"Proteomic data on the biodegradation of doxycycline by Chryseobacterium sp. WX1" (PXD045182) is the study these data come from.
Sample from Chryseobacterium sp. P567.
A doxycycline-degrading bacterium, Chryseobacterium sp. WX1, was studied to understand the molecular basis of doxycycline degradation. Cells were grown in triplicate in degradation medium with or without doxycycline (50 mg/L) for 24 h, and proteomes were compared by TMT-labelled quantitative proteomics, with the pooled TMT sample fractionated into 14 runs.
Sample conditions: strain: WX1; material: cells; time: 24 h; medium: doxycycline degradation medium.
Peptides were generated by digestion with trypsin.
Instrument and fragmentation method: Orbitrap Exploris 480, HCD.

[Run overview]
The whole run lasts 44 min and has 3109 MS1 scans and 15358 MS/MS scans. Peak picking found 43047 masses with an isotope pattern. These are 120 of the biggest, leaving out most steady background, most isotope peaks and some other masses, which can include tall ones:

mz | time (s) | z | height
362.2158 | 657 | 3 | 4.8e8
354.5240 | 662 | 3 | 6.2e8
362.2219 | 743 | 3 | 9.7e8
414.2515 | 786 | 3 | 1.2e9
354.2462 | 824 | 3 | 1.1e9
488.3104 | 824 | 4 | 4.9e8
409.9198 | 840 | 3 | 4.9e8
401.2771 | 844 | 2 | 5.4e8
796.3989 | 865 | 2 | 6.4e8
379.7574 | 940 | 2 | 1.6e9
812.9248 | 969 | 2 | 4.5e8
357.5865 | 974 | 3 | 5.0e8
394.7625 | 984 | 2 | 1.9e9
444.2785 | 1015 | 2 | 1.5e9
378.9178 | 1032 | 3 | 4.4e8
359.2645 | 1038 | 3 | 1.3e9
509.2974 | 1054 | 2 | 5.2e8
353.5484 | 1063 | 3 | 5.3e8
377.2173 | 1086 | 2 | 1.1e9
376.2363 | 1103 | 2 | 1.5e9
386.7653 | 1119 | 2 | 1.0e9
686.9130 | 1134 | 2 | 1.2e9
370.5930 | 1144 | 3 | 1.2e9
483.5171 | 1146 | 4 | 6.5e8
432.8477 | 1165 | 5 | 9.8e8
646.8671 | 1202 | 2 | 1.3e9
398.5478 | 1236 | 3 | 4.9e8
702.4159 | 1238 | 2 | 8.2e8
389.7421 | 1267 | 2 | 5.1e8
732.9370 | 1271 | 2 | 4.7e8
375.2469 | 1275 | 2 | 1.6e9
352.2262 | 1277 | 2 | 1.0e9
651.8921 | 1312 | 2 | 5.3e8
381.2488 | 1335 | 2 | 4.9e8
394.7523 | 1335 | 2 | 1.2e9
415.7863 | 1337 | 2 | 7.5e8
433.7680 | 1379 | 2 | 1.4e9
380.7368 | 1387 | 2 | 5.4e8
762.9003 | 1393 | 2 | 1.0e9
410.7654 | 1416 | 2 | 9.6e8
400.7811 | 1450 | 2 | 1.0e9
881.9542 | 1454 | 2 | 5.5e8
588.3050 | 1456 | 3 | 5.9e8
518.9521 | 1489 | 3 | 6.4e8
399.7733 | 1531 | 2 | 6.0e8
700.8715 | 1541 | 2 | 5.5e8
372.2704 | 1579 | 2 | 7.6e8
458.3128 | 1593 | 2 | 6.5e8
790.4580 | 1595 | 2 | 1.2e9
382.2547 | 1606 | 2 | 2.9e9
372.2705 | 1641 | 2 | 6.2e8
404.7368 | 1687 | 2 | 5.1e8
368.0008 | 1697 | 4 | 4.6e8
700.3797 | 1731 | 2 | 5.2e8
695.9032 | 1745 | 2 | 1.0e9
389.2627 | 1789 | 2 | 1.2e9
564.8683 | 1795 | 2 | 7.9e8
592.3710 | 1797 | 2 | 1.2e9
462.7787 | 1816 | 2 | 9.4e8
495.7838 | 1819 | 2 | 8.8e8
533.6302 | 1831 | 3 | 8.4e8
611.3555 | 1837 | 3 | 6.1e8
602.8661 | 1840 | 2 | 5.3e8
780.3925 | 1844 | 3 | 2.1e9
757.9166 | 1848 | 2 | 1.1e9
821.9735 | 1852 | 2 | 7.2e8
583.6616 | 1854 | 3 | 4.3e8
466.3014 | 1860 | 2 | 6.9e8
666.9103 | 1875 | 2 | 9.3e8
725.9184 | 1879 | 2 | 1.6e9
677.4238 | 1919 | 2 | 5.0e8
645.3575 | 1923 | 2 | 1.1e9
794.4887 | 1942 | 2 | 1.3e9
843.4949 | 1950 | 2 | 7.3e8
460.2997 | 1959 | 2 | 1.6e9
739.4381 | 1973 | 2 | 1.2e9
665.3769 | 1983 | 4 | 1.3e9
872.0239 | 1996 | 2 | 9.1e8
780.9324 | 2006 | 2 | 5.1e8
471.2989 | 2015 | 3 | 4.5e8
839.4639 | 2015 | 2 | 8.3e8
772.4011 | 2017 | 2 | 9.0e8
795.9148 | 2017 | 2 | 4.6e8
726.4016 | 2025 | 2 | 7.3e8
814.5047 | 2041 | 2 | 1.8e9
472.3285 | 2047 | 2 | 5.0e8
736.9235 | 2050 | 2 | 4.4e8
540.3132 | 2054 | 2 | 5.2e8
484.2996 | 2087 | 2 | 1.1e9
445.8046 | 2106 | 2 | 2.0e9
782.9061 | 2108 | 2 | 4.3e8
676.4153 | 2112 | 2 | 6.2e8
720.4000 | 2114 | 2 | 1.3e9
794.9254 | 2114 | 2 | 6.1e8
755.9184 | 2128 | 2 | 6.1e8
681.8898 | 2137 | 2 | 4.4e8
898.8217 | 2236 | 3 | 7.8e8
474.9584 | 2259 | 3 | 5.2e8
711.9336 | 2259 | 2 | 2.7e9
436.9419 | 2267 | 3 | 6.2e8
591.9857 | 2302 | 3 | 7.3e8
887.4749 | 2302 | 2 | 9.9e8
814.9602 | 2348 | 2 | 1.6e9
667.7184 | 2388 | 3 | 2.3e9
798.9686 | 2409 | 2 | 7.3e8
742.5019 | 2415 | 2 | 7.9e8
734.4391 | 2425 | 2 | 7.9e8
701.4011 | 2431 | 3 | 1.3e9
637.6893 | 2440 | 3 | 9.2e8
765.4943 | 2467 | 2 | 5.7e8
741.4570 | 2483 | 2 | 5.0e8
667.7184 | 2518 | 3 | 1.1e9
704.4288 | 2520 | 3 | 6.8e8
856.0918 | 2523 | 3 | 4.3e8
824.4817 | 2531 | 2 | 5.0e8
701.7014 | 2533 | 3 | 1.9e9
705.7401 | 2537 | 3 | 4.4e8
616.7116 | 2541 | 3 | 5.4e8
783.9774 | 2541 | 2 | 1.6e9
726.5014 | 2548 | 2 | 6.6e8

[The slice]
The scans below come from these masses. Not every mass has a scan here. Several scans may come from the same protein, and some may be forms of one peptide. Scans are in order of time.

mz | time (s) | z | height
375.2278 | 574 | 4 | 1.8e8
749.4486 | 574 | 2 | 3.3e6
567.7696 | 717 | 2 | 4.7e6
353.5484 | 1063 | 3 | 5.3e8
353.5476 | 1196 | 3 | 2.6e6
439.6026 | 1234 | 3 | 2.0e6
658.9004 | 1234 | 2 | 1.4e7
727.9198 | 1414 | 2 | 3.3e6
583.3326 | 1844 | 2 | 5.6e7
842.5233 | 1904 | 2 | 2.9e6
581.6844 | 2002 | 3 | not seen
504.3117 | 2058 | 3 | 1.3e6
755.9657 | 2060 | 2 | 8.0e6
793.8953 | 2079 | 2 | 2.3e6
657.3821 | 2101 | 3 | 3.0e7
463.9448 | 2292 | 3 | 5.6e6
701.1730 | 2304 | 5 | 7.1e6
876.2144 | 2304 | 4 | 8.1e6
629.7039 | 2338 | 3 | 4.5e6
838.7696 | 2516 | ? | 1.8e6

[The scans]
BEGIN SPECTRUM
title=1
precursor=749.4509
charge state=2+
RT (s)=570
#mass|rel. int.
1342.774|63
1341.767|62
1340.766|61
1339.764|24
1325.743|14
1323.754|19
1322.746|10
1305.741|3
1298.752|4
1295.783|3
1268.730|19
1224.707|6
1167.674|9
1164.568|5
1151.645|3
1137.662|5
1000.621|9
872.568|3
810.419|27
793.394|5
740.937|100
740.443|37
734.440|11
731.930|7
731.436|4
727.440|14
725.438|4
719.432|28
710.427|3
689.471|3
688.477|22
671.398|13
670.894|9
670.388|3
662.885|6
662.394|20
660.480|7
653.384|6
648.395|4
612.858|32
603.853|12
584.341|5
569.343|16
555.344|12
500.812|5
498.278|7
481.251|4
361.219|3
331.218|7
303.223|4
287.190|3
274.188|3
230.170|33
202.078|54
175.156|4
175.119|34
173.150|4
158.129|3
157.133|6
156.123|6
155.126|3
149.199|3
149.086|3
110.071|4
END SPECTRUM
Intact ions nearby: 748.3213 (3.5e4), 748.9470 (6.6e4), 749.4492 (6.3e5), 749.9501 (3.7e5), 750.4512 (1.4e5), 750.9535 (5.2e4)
Peak annotations: {"y1 +R": 175.119, "y2 +V": 274.188, "y3 +S": 361.219, "y4 +H": 498.278, "y7 +PSQ": 810.419, "y8 +K[TMT6plex]": 1167.674, "y8++": 584.341, "b1 +[TMT6plex]-T": 331.218, "b2 +K[TMT6plex]": 688.477, "b4 +PS": 872.568, "b5 +Q": 1000.621, "b5++": 500.812, "b6 +H": 1137.662, "b6++": 569.343, "b7 +S": 1224.707, "b7++": 612.858, "b8++ +V": 662.394, "y4-NH3": 481.251, "y7-NH3": 793.394, "b7-H2O++": 603.853, "b8-H2O++": 653.384, "a1": 303.223, "a2": 660.480, "parent-H2O++": 740.443, "parent-NH3++": 740.937, "imm. H": 110.071, "tag ion": 230.170}
Call: [TMT6plex]-TK[TMT6plex]PSQHSVR
How sure: very strong, 99%
Also possible: -
Source protein: CTP synthase (pyrG, A0A1Z3W4R2, Chryseobacterium indologenes)

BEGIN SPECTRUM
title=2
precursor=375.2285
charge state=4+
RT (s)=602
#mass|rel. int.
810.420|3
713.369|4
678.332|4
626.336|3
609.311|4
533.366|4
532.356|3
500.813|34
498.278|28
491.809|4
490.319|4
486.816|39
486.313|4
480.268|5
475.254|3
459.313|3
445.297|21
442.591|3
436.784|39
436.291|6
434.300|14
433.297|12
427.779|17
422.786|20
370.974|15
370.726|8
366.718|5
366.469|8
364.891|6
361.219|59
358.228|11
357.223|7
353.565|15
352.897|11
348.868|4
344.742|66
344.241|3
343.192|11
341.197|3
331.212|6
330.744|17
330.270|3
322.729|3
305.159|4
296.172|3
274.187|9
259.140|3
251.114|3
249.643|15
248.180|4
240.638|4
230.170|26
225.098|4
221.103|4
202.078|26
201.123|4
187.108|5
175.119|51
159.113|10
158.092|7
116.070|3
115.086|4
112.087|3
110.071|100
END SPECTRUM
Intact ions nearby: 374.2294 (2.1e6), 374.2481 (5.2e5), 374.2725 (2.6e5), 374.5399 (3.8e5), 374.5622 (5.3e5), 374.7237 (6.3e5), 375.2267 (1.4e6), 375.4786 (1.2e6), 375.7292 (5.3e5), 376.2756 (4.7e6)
The same neutral mass as scan 1, at another charge. The peaks in common include scan 1's b5++, y1, y2, y3, y4 and y7.
Peak annotations: {"y1 +R": 175.119, "y2 +V": 274.187, "y3 +S": 361.219, "y4 +H": 498.278, "y4++": 249.643, "y5 +Q": 626.336, "y6 +S": 713.369, "y7 +P": 810.420, "b2++ +[TMT6plex]-TK[TMT6plex]": 344.742, "b4++ +PS": 436.784, "b5++ +Q": 500.813, "y1-NH3": 158.092, "y4-H2O": 480.268, "y4-H2O++": 240.638, "y5-NH3": 609.311, "y5-NH3++": 305.159, "b4-H2O++": 427.779, "b5-H2O++": 491.809, "parent-H2O++++": 370.726, "parent-NH3++++": 370.974, "int SV-CO": 159.113, "int SV": 187.108, "int HS": 225.098, "imm. H": 110.071, "imm. R-NH3": 112.087, "tag ion": 230.170}
Call: [TMT6plex]-TK[TMT6plex]PSQHSVR
How sure: very strong, 99%
Also possible: -
Source protein: CTP synthase (pyrG, A0A1Z3W4R2, Chryseobacterium indologenes)

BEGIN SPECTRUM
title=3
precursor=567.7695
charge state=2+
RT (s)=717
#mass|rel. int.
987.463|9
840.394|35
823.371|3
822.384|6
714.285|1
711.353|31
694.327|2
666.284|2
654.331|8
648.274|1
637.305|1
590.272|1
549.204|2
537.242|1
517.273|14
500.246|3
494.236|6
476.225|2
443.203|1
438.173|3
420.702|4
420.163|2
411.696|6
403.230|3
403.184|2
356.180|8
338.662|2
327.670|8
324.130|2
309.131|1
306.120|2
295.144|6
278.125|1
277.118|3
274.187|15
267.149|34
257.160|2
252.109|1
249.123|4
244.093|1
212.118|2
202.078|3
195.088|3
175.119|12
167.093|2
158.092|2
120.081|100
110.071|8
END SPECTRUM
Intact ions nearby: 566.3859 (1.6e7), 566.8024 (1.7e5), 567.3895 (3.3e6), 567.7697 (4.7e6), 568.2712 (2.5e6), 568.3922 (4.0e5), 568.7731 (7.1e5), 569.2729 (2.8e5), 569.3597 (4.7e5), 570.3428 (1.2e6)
Peak annotations: {"y1 +R": 175.119, "y2 +V": 274.187, "y3 +E": 403.230, "y4 +N": 517.273, "y5 +H": 654.331, "y5++": 327.670, "y6 +G": 711.353, "y6++": 356.180, "y7 +E": 840.394, "y7++": 420.702, "y8 +F": 987.463, "y8++": 494.236, "b2 +FF": 295.144, "y1-NH3": 158.092, "y2-NH3": 257.160, "y4-NH3": 500.246, "y5-NH3": 637.305, "y6-NH3": 694.327, "y7-H2O": 822.384, "y7-NH3": 823.371, "y7-H2O++": 411.696, "a2": 267.149, "int GH-CO": 167.093, "int GH": 195.088, "int NE": 244.093, "int FE-CO": 249.123, "int HN": 252.109, "int FE": 277.118, "int EGH-H2O": 306.120, "int GHN": 309.131, "int EGH": 324.130, "int EGHN": 438.173, "imm. H": 110.071, "imm. F": 120.081}
Call: FFEGHNEVR
How sure: very strong, 99%
Also possible: -
Source protein: Thioredoxin family protein (EU348_06585, A0A411DKH4, Chryseobacterium indologenes)

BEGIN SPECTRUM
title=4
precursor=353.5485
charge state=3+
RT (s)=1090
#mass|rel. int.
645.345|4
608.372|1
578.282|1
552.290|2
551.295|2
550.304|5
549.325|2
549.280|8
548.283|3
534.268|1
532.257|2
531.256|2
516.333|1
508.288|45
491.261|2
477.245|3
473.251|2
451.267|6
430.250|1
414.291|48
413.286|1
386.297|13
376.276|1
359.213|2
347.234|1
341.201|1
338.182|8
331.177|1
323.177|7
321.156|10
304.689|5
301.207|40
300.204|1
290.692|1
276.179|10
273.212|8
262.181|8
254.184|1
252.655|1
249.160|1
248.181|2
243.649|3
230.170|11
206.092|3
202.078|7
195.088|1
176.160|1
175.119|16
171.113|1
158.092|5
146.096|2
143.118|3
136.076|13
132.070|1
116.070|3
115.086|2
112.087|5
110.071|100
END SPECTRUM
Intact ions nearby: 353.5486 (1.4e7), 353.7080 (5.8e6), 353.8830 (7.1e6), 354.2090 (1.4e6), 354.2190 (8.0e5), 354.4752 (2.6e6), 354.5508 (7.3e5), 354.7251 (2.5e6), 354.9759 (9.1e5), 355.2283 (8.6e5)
Peak annotations: {"y1 +R": 175.119, "y2 +Y": 338.182, "y3 +L": 451.267, "y4 +G": 508.288, "y5 +H": 645.345, "y5++": 323.177, "b1 +[TMT6plex]-A": 301.207, "b2 +L": 414.291, "b3++ +H": 276.179, "b4 +G": 608.372, "b4++": 304.689, "y1-NH3": 158.092, "y2-NH3": 321.156, "y4-NH3": 491.261, "a1": 273.212, "a2": 386.297, "int GL-CO": 143.118, "int GL": 171.113, "int HG": 195.088, "imm. H": 110.071, "imm. R-NH3": 112.087, "imm. Y": 136.076, "tag ion": 230.170}
Call: [TMT6plex]-ALHGLYR
How sure: very strong, 99%
Also possible: -
Source protein: Large ribosomal subunit protein uL6 (rplF, A0A1Z3W7M0, Chryseobacterium indologenes)

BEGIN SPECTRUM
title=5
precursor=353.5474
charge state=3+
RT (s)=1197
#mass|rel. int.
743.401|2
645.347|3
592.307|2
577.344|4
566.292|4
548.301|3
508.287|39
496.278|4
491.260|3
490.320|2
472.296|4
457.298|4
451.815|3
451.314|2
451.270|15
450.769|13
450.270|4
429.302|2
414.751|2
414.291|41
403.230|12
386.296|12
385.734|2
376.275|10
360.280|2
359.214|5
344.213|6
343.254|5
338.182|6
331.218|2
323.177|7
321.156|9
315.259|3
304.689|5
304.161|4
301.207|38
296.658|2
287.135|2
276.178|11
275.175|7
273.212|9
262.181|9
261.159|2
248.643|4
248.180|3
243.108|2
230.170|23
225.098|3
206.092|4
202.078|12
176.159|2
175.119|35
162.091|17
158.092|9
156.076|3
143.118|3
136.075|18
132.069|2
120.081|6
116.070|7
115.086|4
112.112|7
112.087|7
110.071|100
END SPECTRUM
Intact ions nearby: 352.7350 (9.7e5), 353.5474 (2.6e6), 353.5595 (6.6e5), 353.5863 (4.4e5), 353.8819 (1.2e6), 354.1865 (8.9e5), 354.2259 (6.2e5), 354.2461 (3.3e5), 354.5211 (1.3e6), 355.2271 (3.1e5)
The same precursor as scan 4, but 2 min later. The peaks in common include that scan's b3++, b4++, y1, y2, y3, y4, y5 and y5++.
Peak annotations: {"y1 +R": 175.119, "y2 +Y": 338.182, "y3 +L": 451.270, "y4 +G": 508.287, "y5 +H": 645.347, "y5++": 323.177, "b1 +[TMT6plex]-A": 301.207, "b2 +L": 414.291, "b3++ +H": 276.178, "b4++ +G": 304.689, "y1-NH3": 158.092, "y2-NH3": 321.156, "y4-NH3": 491.260, "a1": 273.212, "a2": 386.296, "imm. H": 110.071, "imm. R-NH3": 112.087, "imm. Y": 136.075, "tag ion": 230.170}
Call: [TMT6plex]-ALHGLYR
How sure: very strong, 98%
Also possible: -
Source protein: Large ribosomal subunit protein uL6 (rplF, A0A1Z3W7M0, Chryseobacterium indologenes)

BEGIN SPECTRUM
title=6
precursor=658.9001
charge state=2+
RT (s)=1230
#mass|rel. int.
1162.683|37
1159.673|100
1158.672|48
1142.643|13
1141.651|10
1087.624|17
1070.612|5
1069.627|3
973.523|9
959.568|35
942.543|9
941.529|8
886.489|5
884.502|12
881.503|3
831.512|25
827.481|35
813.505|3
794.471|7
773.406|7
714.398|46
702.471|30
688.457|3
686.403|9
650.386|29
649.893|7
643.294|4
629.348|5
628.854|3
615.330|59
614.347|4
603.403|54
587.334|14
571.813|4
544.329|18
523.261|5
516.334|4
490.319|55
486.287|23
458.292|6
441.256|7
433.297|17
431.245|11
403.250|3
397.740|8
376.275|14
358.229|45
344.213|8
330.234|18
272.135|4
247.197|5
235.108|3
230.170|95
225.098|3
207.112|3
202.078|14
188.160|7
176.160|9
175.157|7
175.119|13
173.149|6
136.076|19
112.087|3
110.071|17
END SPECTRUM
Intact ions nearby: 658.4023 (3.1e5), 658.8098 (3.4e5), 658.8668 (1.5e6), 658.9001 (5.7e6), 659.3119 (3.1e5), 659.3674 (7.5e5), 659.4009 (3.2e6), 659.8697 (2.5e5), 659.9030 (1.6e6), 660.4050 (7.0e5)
Peak annotations: {"y1 +K[TMT6plex]": 376.275, "y2 +G": 433.297, "y3 +G": 490.319, "y4 +L": 603.403, "y5 +V": 702.471, "y6 +E": 831.512, "y7 +Q": 959.568, "b1 +[TMT6plex]-Q": 358.229, "b2 +Q": 486.287, "b3 +E": 615.330, "b4 +V": 714.398, "b5 +L": 827.481, "b6 +G": 884.502, "b7 +G": 941.529, "y6-H2O": 813.505, "y7-NH3": 942.543, "a1": 330.234, "a2": 458.292, "a3": 587.334, "a4": 686.403, "parent-H2O++": 649.893, "parent-NH3++": 650.386, "tag ion": 230.170}
Call: [TMT6plex]-QQEVLGGK[TMT6plex]
How sure: very strong, 99%
Also possible: -
Source protein: Proline-specific endopeptidase (EU348_17750, A0A411DRD6, Chryseobacterium indologenes)

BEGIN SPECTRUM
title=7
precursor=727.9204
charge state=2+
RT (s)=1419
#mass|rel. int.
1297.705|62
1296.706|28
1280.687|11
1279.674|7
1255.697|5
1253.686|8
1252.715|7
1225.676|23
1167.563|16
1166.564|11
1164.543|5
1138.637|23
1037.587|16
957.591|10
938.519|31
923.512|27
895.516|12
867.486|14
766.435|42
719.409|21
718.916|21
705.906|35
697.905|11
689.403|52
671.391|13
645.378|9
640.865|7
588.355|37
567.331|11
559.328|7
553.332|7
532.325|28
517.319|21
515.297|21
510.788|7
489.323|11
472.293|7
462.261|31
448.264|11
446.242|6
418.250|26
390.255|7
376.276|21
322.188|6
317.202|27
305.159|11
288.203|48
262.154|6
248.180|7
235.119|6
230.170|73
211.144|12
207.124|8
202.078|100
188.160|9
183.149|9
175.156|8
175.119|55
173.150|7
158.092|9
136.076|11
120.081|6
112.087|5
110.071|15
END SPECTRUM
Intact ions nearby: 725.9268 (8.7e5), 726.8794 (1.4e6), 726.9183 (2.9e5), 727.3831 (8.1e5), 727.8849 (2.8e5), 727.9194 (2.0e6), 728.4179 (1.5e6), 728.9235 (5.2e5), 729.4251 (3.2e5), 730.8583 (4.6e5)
Peak annotations: {"y1 +R": 175.119, "y2 +F": 322.188, "y4 +PL": 532.325, "y6 +PH": 766.435, "y7 +T": 867.486, "y8 +A": 938.519, "y9 +V": 1037.587, "y10 +T": 1138.637, "b1 +[TMT6plex]-S": 317.202, "b2 +T": 418.250, "b3 +V": 517.319, "b4 +A": 588.355, "b5 +T": 689.403, "b7 +PH": 923.512, "b7++": 462.261, "b8++ +P": 510.788, "b9++ +L": 567.331, "b10++ +F": 640.865, "y1-NH3": 158.092, "y2-NH3": 305.159, "y4-NH3": 515.297, "b5-H2O": 671.391, "a2": 390.255, "a3": 489.323, "a7": 895.516, "parent-H2O++": 718.916, "parent-NH3++": 719.409, "int PL-CO": 183.149, "int PH-CO": 207.124, "int PL": 211.144, "int PH": 235.119, "imm. H": 110.071, "imm. R-NH3": 112.087, "imm. F": 120.081, "tag ion": 230.170}
Call: [TMT6plex]-STVATPHPLFR
How sure: very strong, 99%
Also possible: -
Source protein: CTP synthase (pyrG, A0A1Z3W4R2, Chryseobacterium indologenes)

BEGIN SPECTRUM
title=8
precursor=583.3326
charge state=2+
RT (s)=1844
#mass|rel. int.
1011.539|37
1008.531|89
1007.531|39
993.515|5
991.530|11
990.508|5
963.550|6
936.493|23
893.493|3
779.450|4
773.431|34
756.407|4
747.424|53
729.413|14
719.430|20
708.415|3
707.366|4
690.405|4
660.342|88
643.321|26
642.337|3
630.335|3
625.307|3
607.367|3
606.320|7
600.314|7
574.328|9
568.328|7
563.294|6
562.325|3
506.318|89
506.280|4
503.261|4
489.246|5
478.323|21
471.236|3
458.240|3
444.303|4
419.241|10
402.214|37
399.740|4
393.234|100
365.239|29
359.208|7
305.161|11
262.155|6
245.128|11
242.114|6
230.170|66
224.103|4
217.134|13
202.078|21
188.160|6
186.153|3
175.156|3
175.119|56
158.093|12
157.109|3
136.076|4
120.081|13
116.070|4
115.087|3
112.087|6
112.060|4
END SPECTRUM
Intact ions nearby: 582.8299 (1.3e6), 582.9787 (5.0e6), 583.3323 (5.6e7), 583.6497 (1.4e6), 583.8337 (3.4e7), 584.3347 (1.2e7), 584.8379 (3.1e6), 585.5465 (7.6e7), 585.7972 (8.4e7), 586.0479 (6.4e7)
Peak annotations: {"y1 +R": 175.119, "y3 +PF": 419.241, "y5 +GS": 563.294, "y6 +P": 660.342, "y7 +I": 773.431, "b1 +[TMT6plex]-Y": 393.234, "b2 +I": 506.318, "b5 +PGS": 747.424, "y1-H2O": 157.109, "y1-NH3": 158.093, "y2-NH3": 305.161, "y3-NH3": 402.214, "y4-NH3": 489.246, "y4-NH3++": 245.128, "y6-H2O": 642.337, "y6-NH3": 643.321, "y7-NH3": 756.407, "b5-H2O": 729.413, "a1": 365.239, "a2": 478.323, "a5": 719.430, "parent-H2O++": 574.328, "int PGS-H2O": 224.103, "int PGS": 242.114, "imm. R-NH3": 112.087, "imm. F": 120.081, "imm. Y": 136.076, "tag ion": 230.170}
Call: [TMT6plex]-YIPGSPFR
How sure: strong, 95%
Also possible: -
Source protein: Type VI secretion system baseplate subunit TssG (EU348_11200, A0A411DN49, Chryseobacterium indologenes)

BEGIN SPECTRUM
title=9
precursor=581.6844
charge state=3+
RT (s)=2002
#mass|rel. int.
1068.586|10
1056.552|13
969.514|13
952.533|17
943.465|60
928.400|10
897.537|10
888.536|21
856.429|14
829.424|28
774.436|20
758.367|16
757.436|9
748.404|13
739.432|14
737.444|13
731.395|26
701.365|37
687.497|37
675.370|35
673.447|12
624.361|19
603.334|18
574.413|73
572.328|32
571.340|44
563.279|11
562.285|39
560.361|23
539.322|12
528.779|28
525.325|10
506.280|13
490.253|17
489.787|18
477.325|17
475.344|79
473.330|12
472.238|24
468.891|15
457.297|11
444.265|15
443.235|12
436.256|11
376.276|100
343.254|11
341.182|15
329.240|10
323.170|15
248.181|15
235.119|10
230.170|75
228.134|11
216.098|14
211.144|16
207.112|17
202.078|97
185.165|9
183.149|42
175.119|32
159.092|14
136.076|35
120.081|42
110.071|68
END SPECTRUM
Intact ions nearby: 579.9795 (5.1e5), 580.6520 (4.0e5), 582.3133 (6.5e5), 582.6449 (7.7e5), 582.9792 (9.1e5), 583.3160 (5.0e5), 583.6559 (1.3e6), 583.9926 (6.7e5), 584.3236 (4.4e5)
Peak annotations: {"y1 +K[TMT6plex]": 376.276, "y2 +V": 475.344, "y3 +V": 574.413, "y4 +L": 687.497, "b1 +[TMT6plex]-V": 329.240, "b2 +D": 444.265, "b3 +Q": 572.328, "b4 +E": 701.365, "b5 +Q": 829.424, "b6 +N": 943.465, "b7 +L": 1056.552, "tag ion": 230.170}
Call: [TMT6plex]-VDQEQNLLVVK[TMT6plex]
How sure: very strong, 99%
Also possible: -
Source protein: Large ribosomal subunit protein uL3 (rplC, A0A1Z3W7B3, Chryseobacterium indologenes)

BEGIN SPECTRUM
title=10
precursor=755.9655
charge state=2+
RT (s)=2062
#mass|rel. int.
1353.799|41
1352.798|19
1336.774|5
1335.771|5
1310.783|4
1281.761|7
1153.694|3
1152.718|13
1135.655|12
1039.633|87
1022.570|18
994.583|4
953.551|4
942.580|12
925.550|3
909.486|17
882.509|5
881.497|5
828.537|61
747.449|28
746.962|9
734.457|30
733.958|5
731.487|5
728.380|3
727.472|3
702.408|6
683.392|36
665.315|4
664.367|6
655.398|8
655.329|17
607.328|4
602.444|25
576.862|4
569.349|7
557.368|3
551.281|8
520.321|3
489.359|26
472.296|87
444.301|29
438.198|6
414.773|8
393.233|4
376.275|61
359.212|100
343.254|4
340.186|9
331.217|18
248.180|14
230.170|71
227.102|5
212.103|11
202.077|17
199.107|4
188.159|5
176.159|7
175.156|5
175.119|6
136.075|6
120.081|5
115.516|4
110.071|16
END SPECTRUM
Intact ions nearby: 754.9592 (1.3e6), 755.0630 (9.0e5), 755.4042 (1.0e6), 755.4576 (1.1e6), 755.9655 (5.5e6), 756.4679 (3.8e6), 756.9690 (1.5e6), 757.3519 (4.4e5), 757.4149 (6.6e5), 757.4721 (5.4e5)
Peak annotations: {"y1 +K[TMT6plex]": 376.275, "y2 +I": 489.359, "y3 +L": 602.444, "y4 +E": 731.487, "y5 +P": 828.537, "y5++": 414.773, "y6 +N": 942.580, "y7 +P": 1039.633, "y7++": 520.321, "y8 +L": 1152.718, "y8++": 576.862, "b1 +[TMT6plex]-E": 359.212, "b2 +L": 472.296, "b3 +P": 569.349, "b4 +N": 683.392, "b6 +PE": 909.486, "b7 +L": 1022.570, "b8 +I": 1135.655, "y6-NH3": 925.550, "a1": 331.217, "a2": 444.301, "a4": 655.398, "a6": 881.497, "a7": 994.583, "parent-H2O++": 746.962, "parent-NH3++": 747.449, "int PE-CO": 199.107, "int PN": 212.103, "int PE": 227.102, "int PEL": 340.186, "int PNPE": 438.198, "int PNPEL": 551.281, "int PNPELI": 664.367, "tag ion": 230.170}
Call: [TMT6plex]-ELPNPELIK[TMT6plex]
How sure: very strong, 99%
Also possible: -
Source protein: FAD:protein FMN transferase (EG352_07675, A0AAD0YSX1, Chryseobacterium indologenes)

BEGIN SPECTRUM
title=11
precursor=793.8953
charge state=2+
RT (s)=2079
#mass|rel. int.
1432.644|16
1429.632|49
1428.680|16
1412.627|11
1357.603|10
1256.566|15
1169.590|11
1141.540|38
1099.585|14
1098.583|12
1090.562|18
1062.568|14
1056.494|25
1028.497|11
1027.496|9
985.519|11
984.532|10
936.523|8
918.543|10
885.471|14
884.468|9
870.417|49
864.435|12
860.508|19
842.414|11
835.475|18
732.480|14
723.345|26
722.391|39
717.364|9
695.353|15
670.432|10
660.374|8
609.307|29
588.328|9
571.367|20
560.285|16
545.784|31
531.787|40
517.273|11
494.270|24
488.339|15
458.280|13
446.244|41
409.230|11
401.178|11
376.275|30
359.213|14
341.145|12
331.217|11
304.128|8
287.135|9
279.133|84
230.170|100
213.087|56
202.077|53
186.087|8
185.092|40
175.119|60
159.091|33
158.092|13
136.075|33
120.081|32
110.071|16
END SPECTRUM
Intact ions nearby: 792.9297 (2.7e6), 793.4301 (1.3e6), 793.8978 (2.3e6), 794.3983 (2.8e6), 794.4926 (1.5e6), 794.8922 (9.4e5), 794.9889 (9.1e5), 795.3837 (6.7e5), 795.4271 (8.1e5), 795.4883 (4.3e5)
Peak annotations: {"y1 +R": 175.119, "y5": 717.364, "y6 +F": 864.435, "y7 +Y": 1027.496, "y8 +N": 1141.540, "y9 +D": 1256.566, "b1 +[TMT6plex]-T": 331.217, "b2 +D": 446.244, "b3 +N": 560.285, "b4 +Y": 723.345, "b5 +F": 870.417, "b6 +W": 1056.494, "b7 +L": 1169.590, "y1-NH3": 158.092, "y2-NH3": 287.135, "y3-NH3": 401.178, "a4": 695.353, "a6": 1028.497, "imm. F": 120.081, "imm. Y": 136.075, "imm. W": 159.091, "tag ion": 230.170}
Call: [TMT6plex]-TDNYFWLNER
How sure: very strong, 99%
Also possible: -
Source protein: Proline-specific endopeptidase (EU348_17750, A0A411DRD6, Chryseobacterium indologenes)

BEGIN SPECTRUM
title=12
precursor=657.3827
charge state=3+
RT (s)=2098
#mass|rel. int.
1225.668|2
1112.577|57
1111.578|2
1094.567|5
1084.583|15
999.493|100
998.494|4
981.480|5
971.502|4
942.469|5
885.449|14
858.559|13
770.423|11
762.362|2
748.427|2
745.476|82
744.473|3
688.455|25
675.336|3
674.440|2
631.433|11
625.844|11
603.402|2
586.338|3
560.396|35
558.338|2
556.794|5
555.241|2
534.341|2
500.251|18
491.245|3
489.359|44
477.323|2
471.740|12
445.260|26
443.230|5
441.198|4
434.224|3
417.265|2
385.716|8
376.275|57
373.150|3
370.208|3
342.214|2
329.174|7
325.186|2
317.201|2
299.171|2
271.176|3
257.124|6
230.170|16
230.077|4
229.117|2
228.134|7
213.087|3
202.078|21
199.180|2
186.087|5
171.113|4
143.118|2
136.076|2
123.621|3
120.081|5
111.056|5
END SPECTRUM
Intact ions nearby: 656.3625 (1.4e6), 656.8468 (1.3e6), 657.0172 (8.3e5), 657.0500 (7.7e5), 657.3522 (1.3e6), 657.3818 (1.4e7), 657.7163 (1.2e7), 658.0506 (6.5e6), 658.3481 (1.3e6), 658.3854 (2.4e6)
Peak annotations: {"y1 +K[TMT6plex]": 376.275, "y2 +L": 489.359, "y3 +A": 560.396, "y4 +A": 631.433, "y5 +G": 688.455, "y6 +G": 745.476, "y7 +I": 858.559, "b1 +[TMT6plex]-S": 317.201, "b2 +Q": 445.260, "b5 +PDI": 770.423, "b6 +D": 885.449, "b7 +G": 942.469, "b8 +G": 999.493, "b9 +L": 1112.577, "b10 +I": 1225.668, "b8-H2O": 981.480, "b9-H2O": 1094.567, "a2": 417.265, "a8": 971.502, "a9": 1084.583, "int GL-CO": 143.118, "int GL": 171.113, "int GGA": 186.087, "int PD": 213.087, "int GGL": 228.134, "int DI": 229.117, "int DGG": 230.077, "int GGAA": 257.124, "int IGGA": 299.171, "int PDID": 441.198, "int PDIDGG": 555.241, "tag ion": 230.170}
Call: [TMT6plex]-SQPDIDGGLIGGAALK[TMT6plex]
How sure: very strong, 99%
Also possible: -
Source protein: Triosephosphate isomerase (tpiA, A0A411DQL2, Chryseobacterium indologenes)

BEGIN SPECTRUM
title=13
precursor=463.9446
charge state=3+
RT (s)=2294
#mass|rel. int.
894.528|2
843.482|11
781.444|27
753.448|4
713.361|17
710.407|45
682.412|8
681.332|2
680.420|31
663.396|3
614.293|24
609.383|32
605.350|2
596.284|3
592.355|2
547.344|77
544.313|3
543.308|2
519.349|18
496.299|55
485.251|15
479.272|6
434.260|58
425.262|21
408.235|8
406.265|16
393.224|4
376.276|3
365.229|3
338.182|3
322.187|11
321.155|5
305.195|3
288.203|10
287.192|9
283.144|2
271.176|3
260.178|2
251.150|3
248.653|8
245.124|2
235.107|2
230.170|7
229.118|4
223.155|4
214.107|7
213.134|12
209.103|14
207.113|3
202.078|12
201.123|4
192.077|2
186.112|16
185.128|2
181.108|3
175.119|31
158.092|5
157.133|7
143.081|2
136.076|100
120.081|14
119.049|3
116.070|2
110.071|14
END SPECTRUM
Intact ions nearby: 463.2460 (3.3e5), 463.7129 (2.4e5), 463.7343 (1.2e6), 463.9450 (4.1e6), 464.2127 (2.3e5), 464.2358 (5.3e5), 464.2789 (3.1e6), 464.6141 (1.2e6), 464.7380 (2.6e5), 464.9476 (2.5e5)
Peak annotations: {"y1 +R": 175.119, "y2 +I": 288.203, "y3 +H": 425.262, "y3++": 213.134, "y4 +A": 496.299, "y4++": 248.653, "y5 +I": 609.383, "y5++": 305.195, "y6 +A": 680.420, "y7 +Y": 843.482, "b1 +[TMT6plex]-G": 287.192, "b2 +F": 434.260, "b3 +I": 547.344, "b4 +Y": 710.407, "b5 +A": 781.444, "b6 +I": 894.528, "y1-NH3": 158.092, "y2-NH3": 271.176, "y3-NH3": 408.235, "y4-NH3": 479.272, "y5-NH3": 592.355, "y6-NH3": 663.396, "a2": 406.265, "a3": 519.349, "a4": 682.412, "a5": 753.448, "int AI-CO": 157.133, "int AH-CO": 181.108, "int AI": 185.128, "int YA-CO": 207.113, "int AH": 209.103, "int HI-CO": 223.155, "int YA": 235.107, "int HI": 251.150, "int IAH": 322.187, "int AIAH": 393.224, "imm. H": 110.071, "imm. F": 120.081, "imm. Y": 136.076, "tag ion": 230.170}
Call: [TMT6plex]-GFIYAIAHIR
How sure: very strong, 99%
Also possible: -
Source protein: Proline-specific endopeptidase (EU348_17750, A0A411DRD6, Chryseobacterium indologenes)

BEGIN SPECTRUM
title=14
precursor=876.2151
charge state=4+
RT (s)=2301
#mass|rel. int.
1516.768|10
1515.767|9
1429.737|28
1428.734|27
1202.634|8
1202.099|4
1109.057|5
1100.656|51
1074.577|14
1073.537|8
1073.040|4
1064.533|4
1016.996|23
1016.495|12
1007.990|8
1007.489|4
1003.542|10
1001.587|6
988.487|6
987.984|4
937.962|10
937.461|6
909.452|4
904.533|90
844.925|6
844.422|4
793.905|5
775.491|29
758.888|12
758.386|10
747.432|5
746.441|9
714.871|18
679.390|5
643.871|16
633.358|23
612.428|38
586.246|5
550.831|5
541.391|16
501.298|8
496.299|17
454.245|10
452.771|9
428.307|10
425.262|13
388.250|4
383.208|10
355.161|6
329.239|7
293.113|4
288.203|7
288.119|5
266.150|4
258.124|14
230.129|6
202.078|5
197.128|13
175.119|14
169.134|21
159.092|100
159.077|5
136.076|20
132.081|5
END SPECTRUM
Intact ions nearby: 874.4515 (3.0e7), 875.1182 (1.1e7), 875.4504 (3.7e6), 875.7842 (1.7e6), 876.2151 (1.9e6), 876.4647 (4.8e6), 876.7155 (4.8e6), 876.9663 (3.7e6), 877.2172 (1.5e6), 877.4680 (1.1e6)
Peak annotations: {"y1 +R": 175.119, "y2 +I": 288.203, "y3 +H": 425.262, "y4 +A": 496.299, "y5 +H": 633.358, "y6 +I": 746.441, "y8 +QE": 1003.542, "y9 +A": 1074.577, "y10 +Q": 1202.634, "y12 +PE": 1428.734, "y12++": 714.871, "y13 +S": 1515.767, "y13++": 758.386, "y14++ +A": 793.905, "y15++ +T": 844.422, "y17++ +GE": 937.461, "y18++ +T": 987.984, "y19++ +G": 1016.495, "y20++ +I": 1073.040, "b1 +[TMT6plex]-V": 329.239, "b2 +V": 428.307, "b3 +I": 541.391, "b4 +A": 612.428, "b5 +Y": 775.491, "b6 +E": 904.533, "b7 +P": 1001.587, "b8 +V": 1100.656, "y19-H2O++": 1007.489, "y19-NH3++": 1007.990, "y20-NH3++": 1064.533, "int GT": 159.077, "int PV-CO": 169.134, "int PV": 197.128, "int WA-CO": 230.129, "int WA": 258.124, "int TGE": 288.119, "int YE": 293.113, "int PEQ": 355.161, "int PVW": 383.208, "int PVWA": 454.245, "imm. Y": 136.076, "imm. W": 159.092, "y13++ isotope": 758.888, "y15++ isotope": 844.925, "y17++ isotope": 937.962, "y18++ isotope": 988.487, "y19++ isotope": 1016.996, "y20++ isotope": 1073.537, "y12 isotope": 1429.737, "y13 isotope": 1516.768}
Call: [TMT6plex]-VVIAYEPVWAIGTGETASPEQAQEIHAHIR
How sure: very strong, 99%
Also possible: -
Source protein: Triosephosphate isomerase (tpiA, A0A411DQL2, Chryseobacterium indologenes)

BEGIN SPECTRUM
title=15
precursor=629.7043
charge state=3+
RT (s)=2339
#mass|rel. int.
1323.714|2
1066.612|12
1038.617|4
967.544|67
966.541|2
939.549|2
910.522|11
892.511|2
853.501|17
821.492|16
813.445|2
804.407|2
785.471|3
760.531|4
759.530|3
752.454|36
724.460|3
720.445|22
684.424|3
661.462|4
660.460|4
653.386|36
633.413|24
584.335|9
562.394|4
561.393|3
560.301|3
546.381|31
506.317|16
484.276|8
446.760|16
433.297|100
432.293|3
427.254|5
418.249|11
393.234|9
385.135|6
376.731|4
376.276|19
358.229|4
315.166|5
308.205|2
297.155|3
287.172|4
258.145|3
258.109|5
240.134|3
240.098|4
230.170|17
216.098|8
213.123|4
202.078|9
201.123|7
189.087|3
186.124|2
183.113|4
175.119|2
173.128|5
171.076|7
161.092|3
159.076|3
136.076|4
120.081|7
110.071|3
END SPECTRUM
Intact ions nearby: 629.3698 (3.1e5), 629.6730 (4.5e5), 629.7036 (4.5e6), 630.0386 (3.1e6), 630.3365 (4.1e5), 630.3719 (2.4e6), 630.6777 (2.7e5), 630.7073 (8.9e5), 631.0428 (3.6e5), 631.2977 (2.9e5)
Peak annotations: {"y1 +K[TMT6plex]": 376.276, "y2 +G": 433.297, "y3 +L": 546.381, "y4 +S": 633.413, "y5 +S": 720.445, "y6 +T": 821.492, "b1 +[TMT6plex]-Y": 393.234, "b2 +I": 506.317, "b3 +F": 653.386, "b4 +V": 752.454, "b5 +T": 853.501, "b6 +G": 910.522, "b7 +G": 967.544, "b8 +V": 1066.612, "y4-H2O++": 308.205, "b6-H2O": 892.511, "b11-H2O": 1323.714, "a4": 724.460, "a7": 939.549, "a8": 1038.617, "int TG": 159.076, "int TS-CO": 161.092, "int TS-H2O": 171.076, "int VT-CO": 173.128, "int VT-H2O": 183.113, "int TS": 189.087, "int VT": 201.123, "int TGG": 216.098, "int VTG-H2O": 240.134, "int VTG": 258.145, "int VTGG": 315.166, "imm. F": 120.081, "imm. Y": 136.076, "tag ion": 230.170}
Call: [TMT6plex]-YIFVTGGVTSSLGK[TMT6plex]
How sure: very strong, 99%
Also possible: -
Source protein: CTP synthase (pyrG, A0A1Z3W4R2, Chryseobacterium indologenes)

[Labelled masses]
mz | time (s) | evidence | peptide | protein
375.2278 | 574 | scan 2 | [TMT6plex]-TK[TMT6plex]PSQHSVR | pyrG
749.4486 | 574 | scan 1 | [TMT6plex]-TK[TMT6plex]PSQHSVR | pyrG
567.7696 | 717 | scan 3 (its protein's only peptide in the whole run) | FFEGHNEVR | Thioredoxin family protein (A0A411DKH4) (rests on one peptide)
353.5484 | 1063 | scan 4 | [TMT6plex]-ALHGLYR | rplF
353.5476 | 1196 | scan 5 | [TMT6plex]-ALHGLYR | rplF
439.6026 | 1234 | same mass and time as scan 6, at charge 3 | [TMT6plex]-QQEVLGGK[TMT6plex] | Proline-specific endopeptidase (A0A411DRD6)
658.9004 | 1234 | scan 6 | [TMT6plex]-QQEVLGGK[TMT6plex] | Proline-specific endopeptidase (A0A411DRD6)
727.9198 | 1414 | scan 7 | [TMT6plex]-STVATPHPLFR | pyrG
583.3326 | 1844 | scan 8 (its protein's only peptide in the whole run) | [TMT6plex]-YIPGSPFR | Type VI secretion system baseplate subunit TssG (A0A411DN49) (rests on one peptide)
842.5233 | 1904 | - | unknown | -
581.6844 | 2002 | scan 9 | [TMT6plex]-VDQEQNLLVVK[TMT6plex] | rplC
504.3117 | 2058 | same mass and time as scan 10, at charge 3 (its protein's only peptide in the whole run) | [TMT6plex]-ELPNPELIK[TMT6plex] | FAD:protein FMN transferase (A0AAD0YSX1) (rests on one peptide)
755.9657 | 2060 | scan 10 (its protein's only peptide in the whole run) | [TMT6plex]-ELPNPELIK[TMT6plex] | FAD:protein FMN transferase (A0AAD0YSX1) (rests on one peptide)
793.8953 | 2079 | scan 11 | [TMT6plex]-TDNYFWLNER | Proline-specific endopeptidase (A0A411DRD6)
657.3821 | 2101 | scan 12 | [TMT6plex]-SQPDIDGGLIGGAALK[TMT6plex] | tpiA
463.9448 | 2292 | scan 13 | [TMT6plex]-GFIYAIAHIR | Proline-specific endopeptidase (A0A411DRD6)
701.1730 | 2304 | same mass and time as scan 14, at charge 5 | [TMT6plex]-VVIAYEPVWAIGTGETASPEQAQEIHAHIR | tpiA
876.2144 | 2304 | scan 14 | [TMT6plex]-VVIAYEPVWAIGTGETASPEQAQEIHAHIR | tpiA
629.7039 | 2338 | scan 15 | [TMT6plex]-YIFVTGGVTSSLGK[TMT6plex] | pyrG
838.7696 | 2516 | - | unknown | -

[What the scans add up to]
- Scans 1, 2, 7 and 15: 3 peptides of CTP synthase (pyrG, A0A1Z3W4R2, Chryseobacterium indologenes). These scans cover residues 8-21, 192-200 and 516-526 of its 535 residues.
- Scans 6, 11 and 13: 3 peptides of Proline-specific endopeptidase (EU348_17750, A0A411DRD6, Chryseobacterium indologenes). These scans cover residues 21-30, 402-409 and 476-485 of its 680 residues.
- Scans 12 and 14: 2 peptides of Triosephosphate isomerase (tpiA, A0A411DQL2, Chryseobacterium indologenes). These scans cover residues 163-192 and 225-240 of its 252 residues.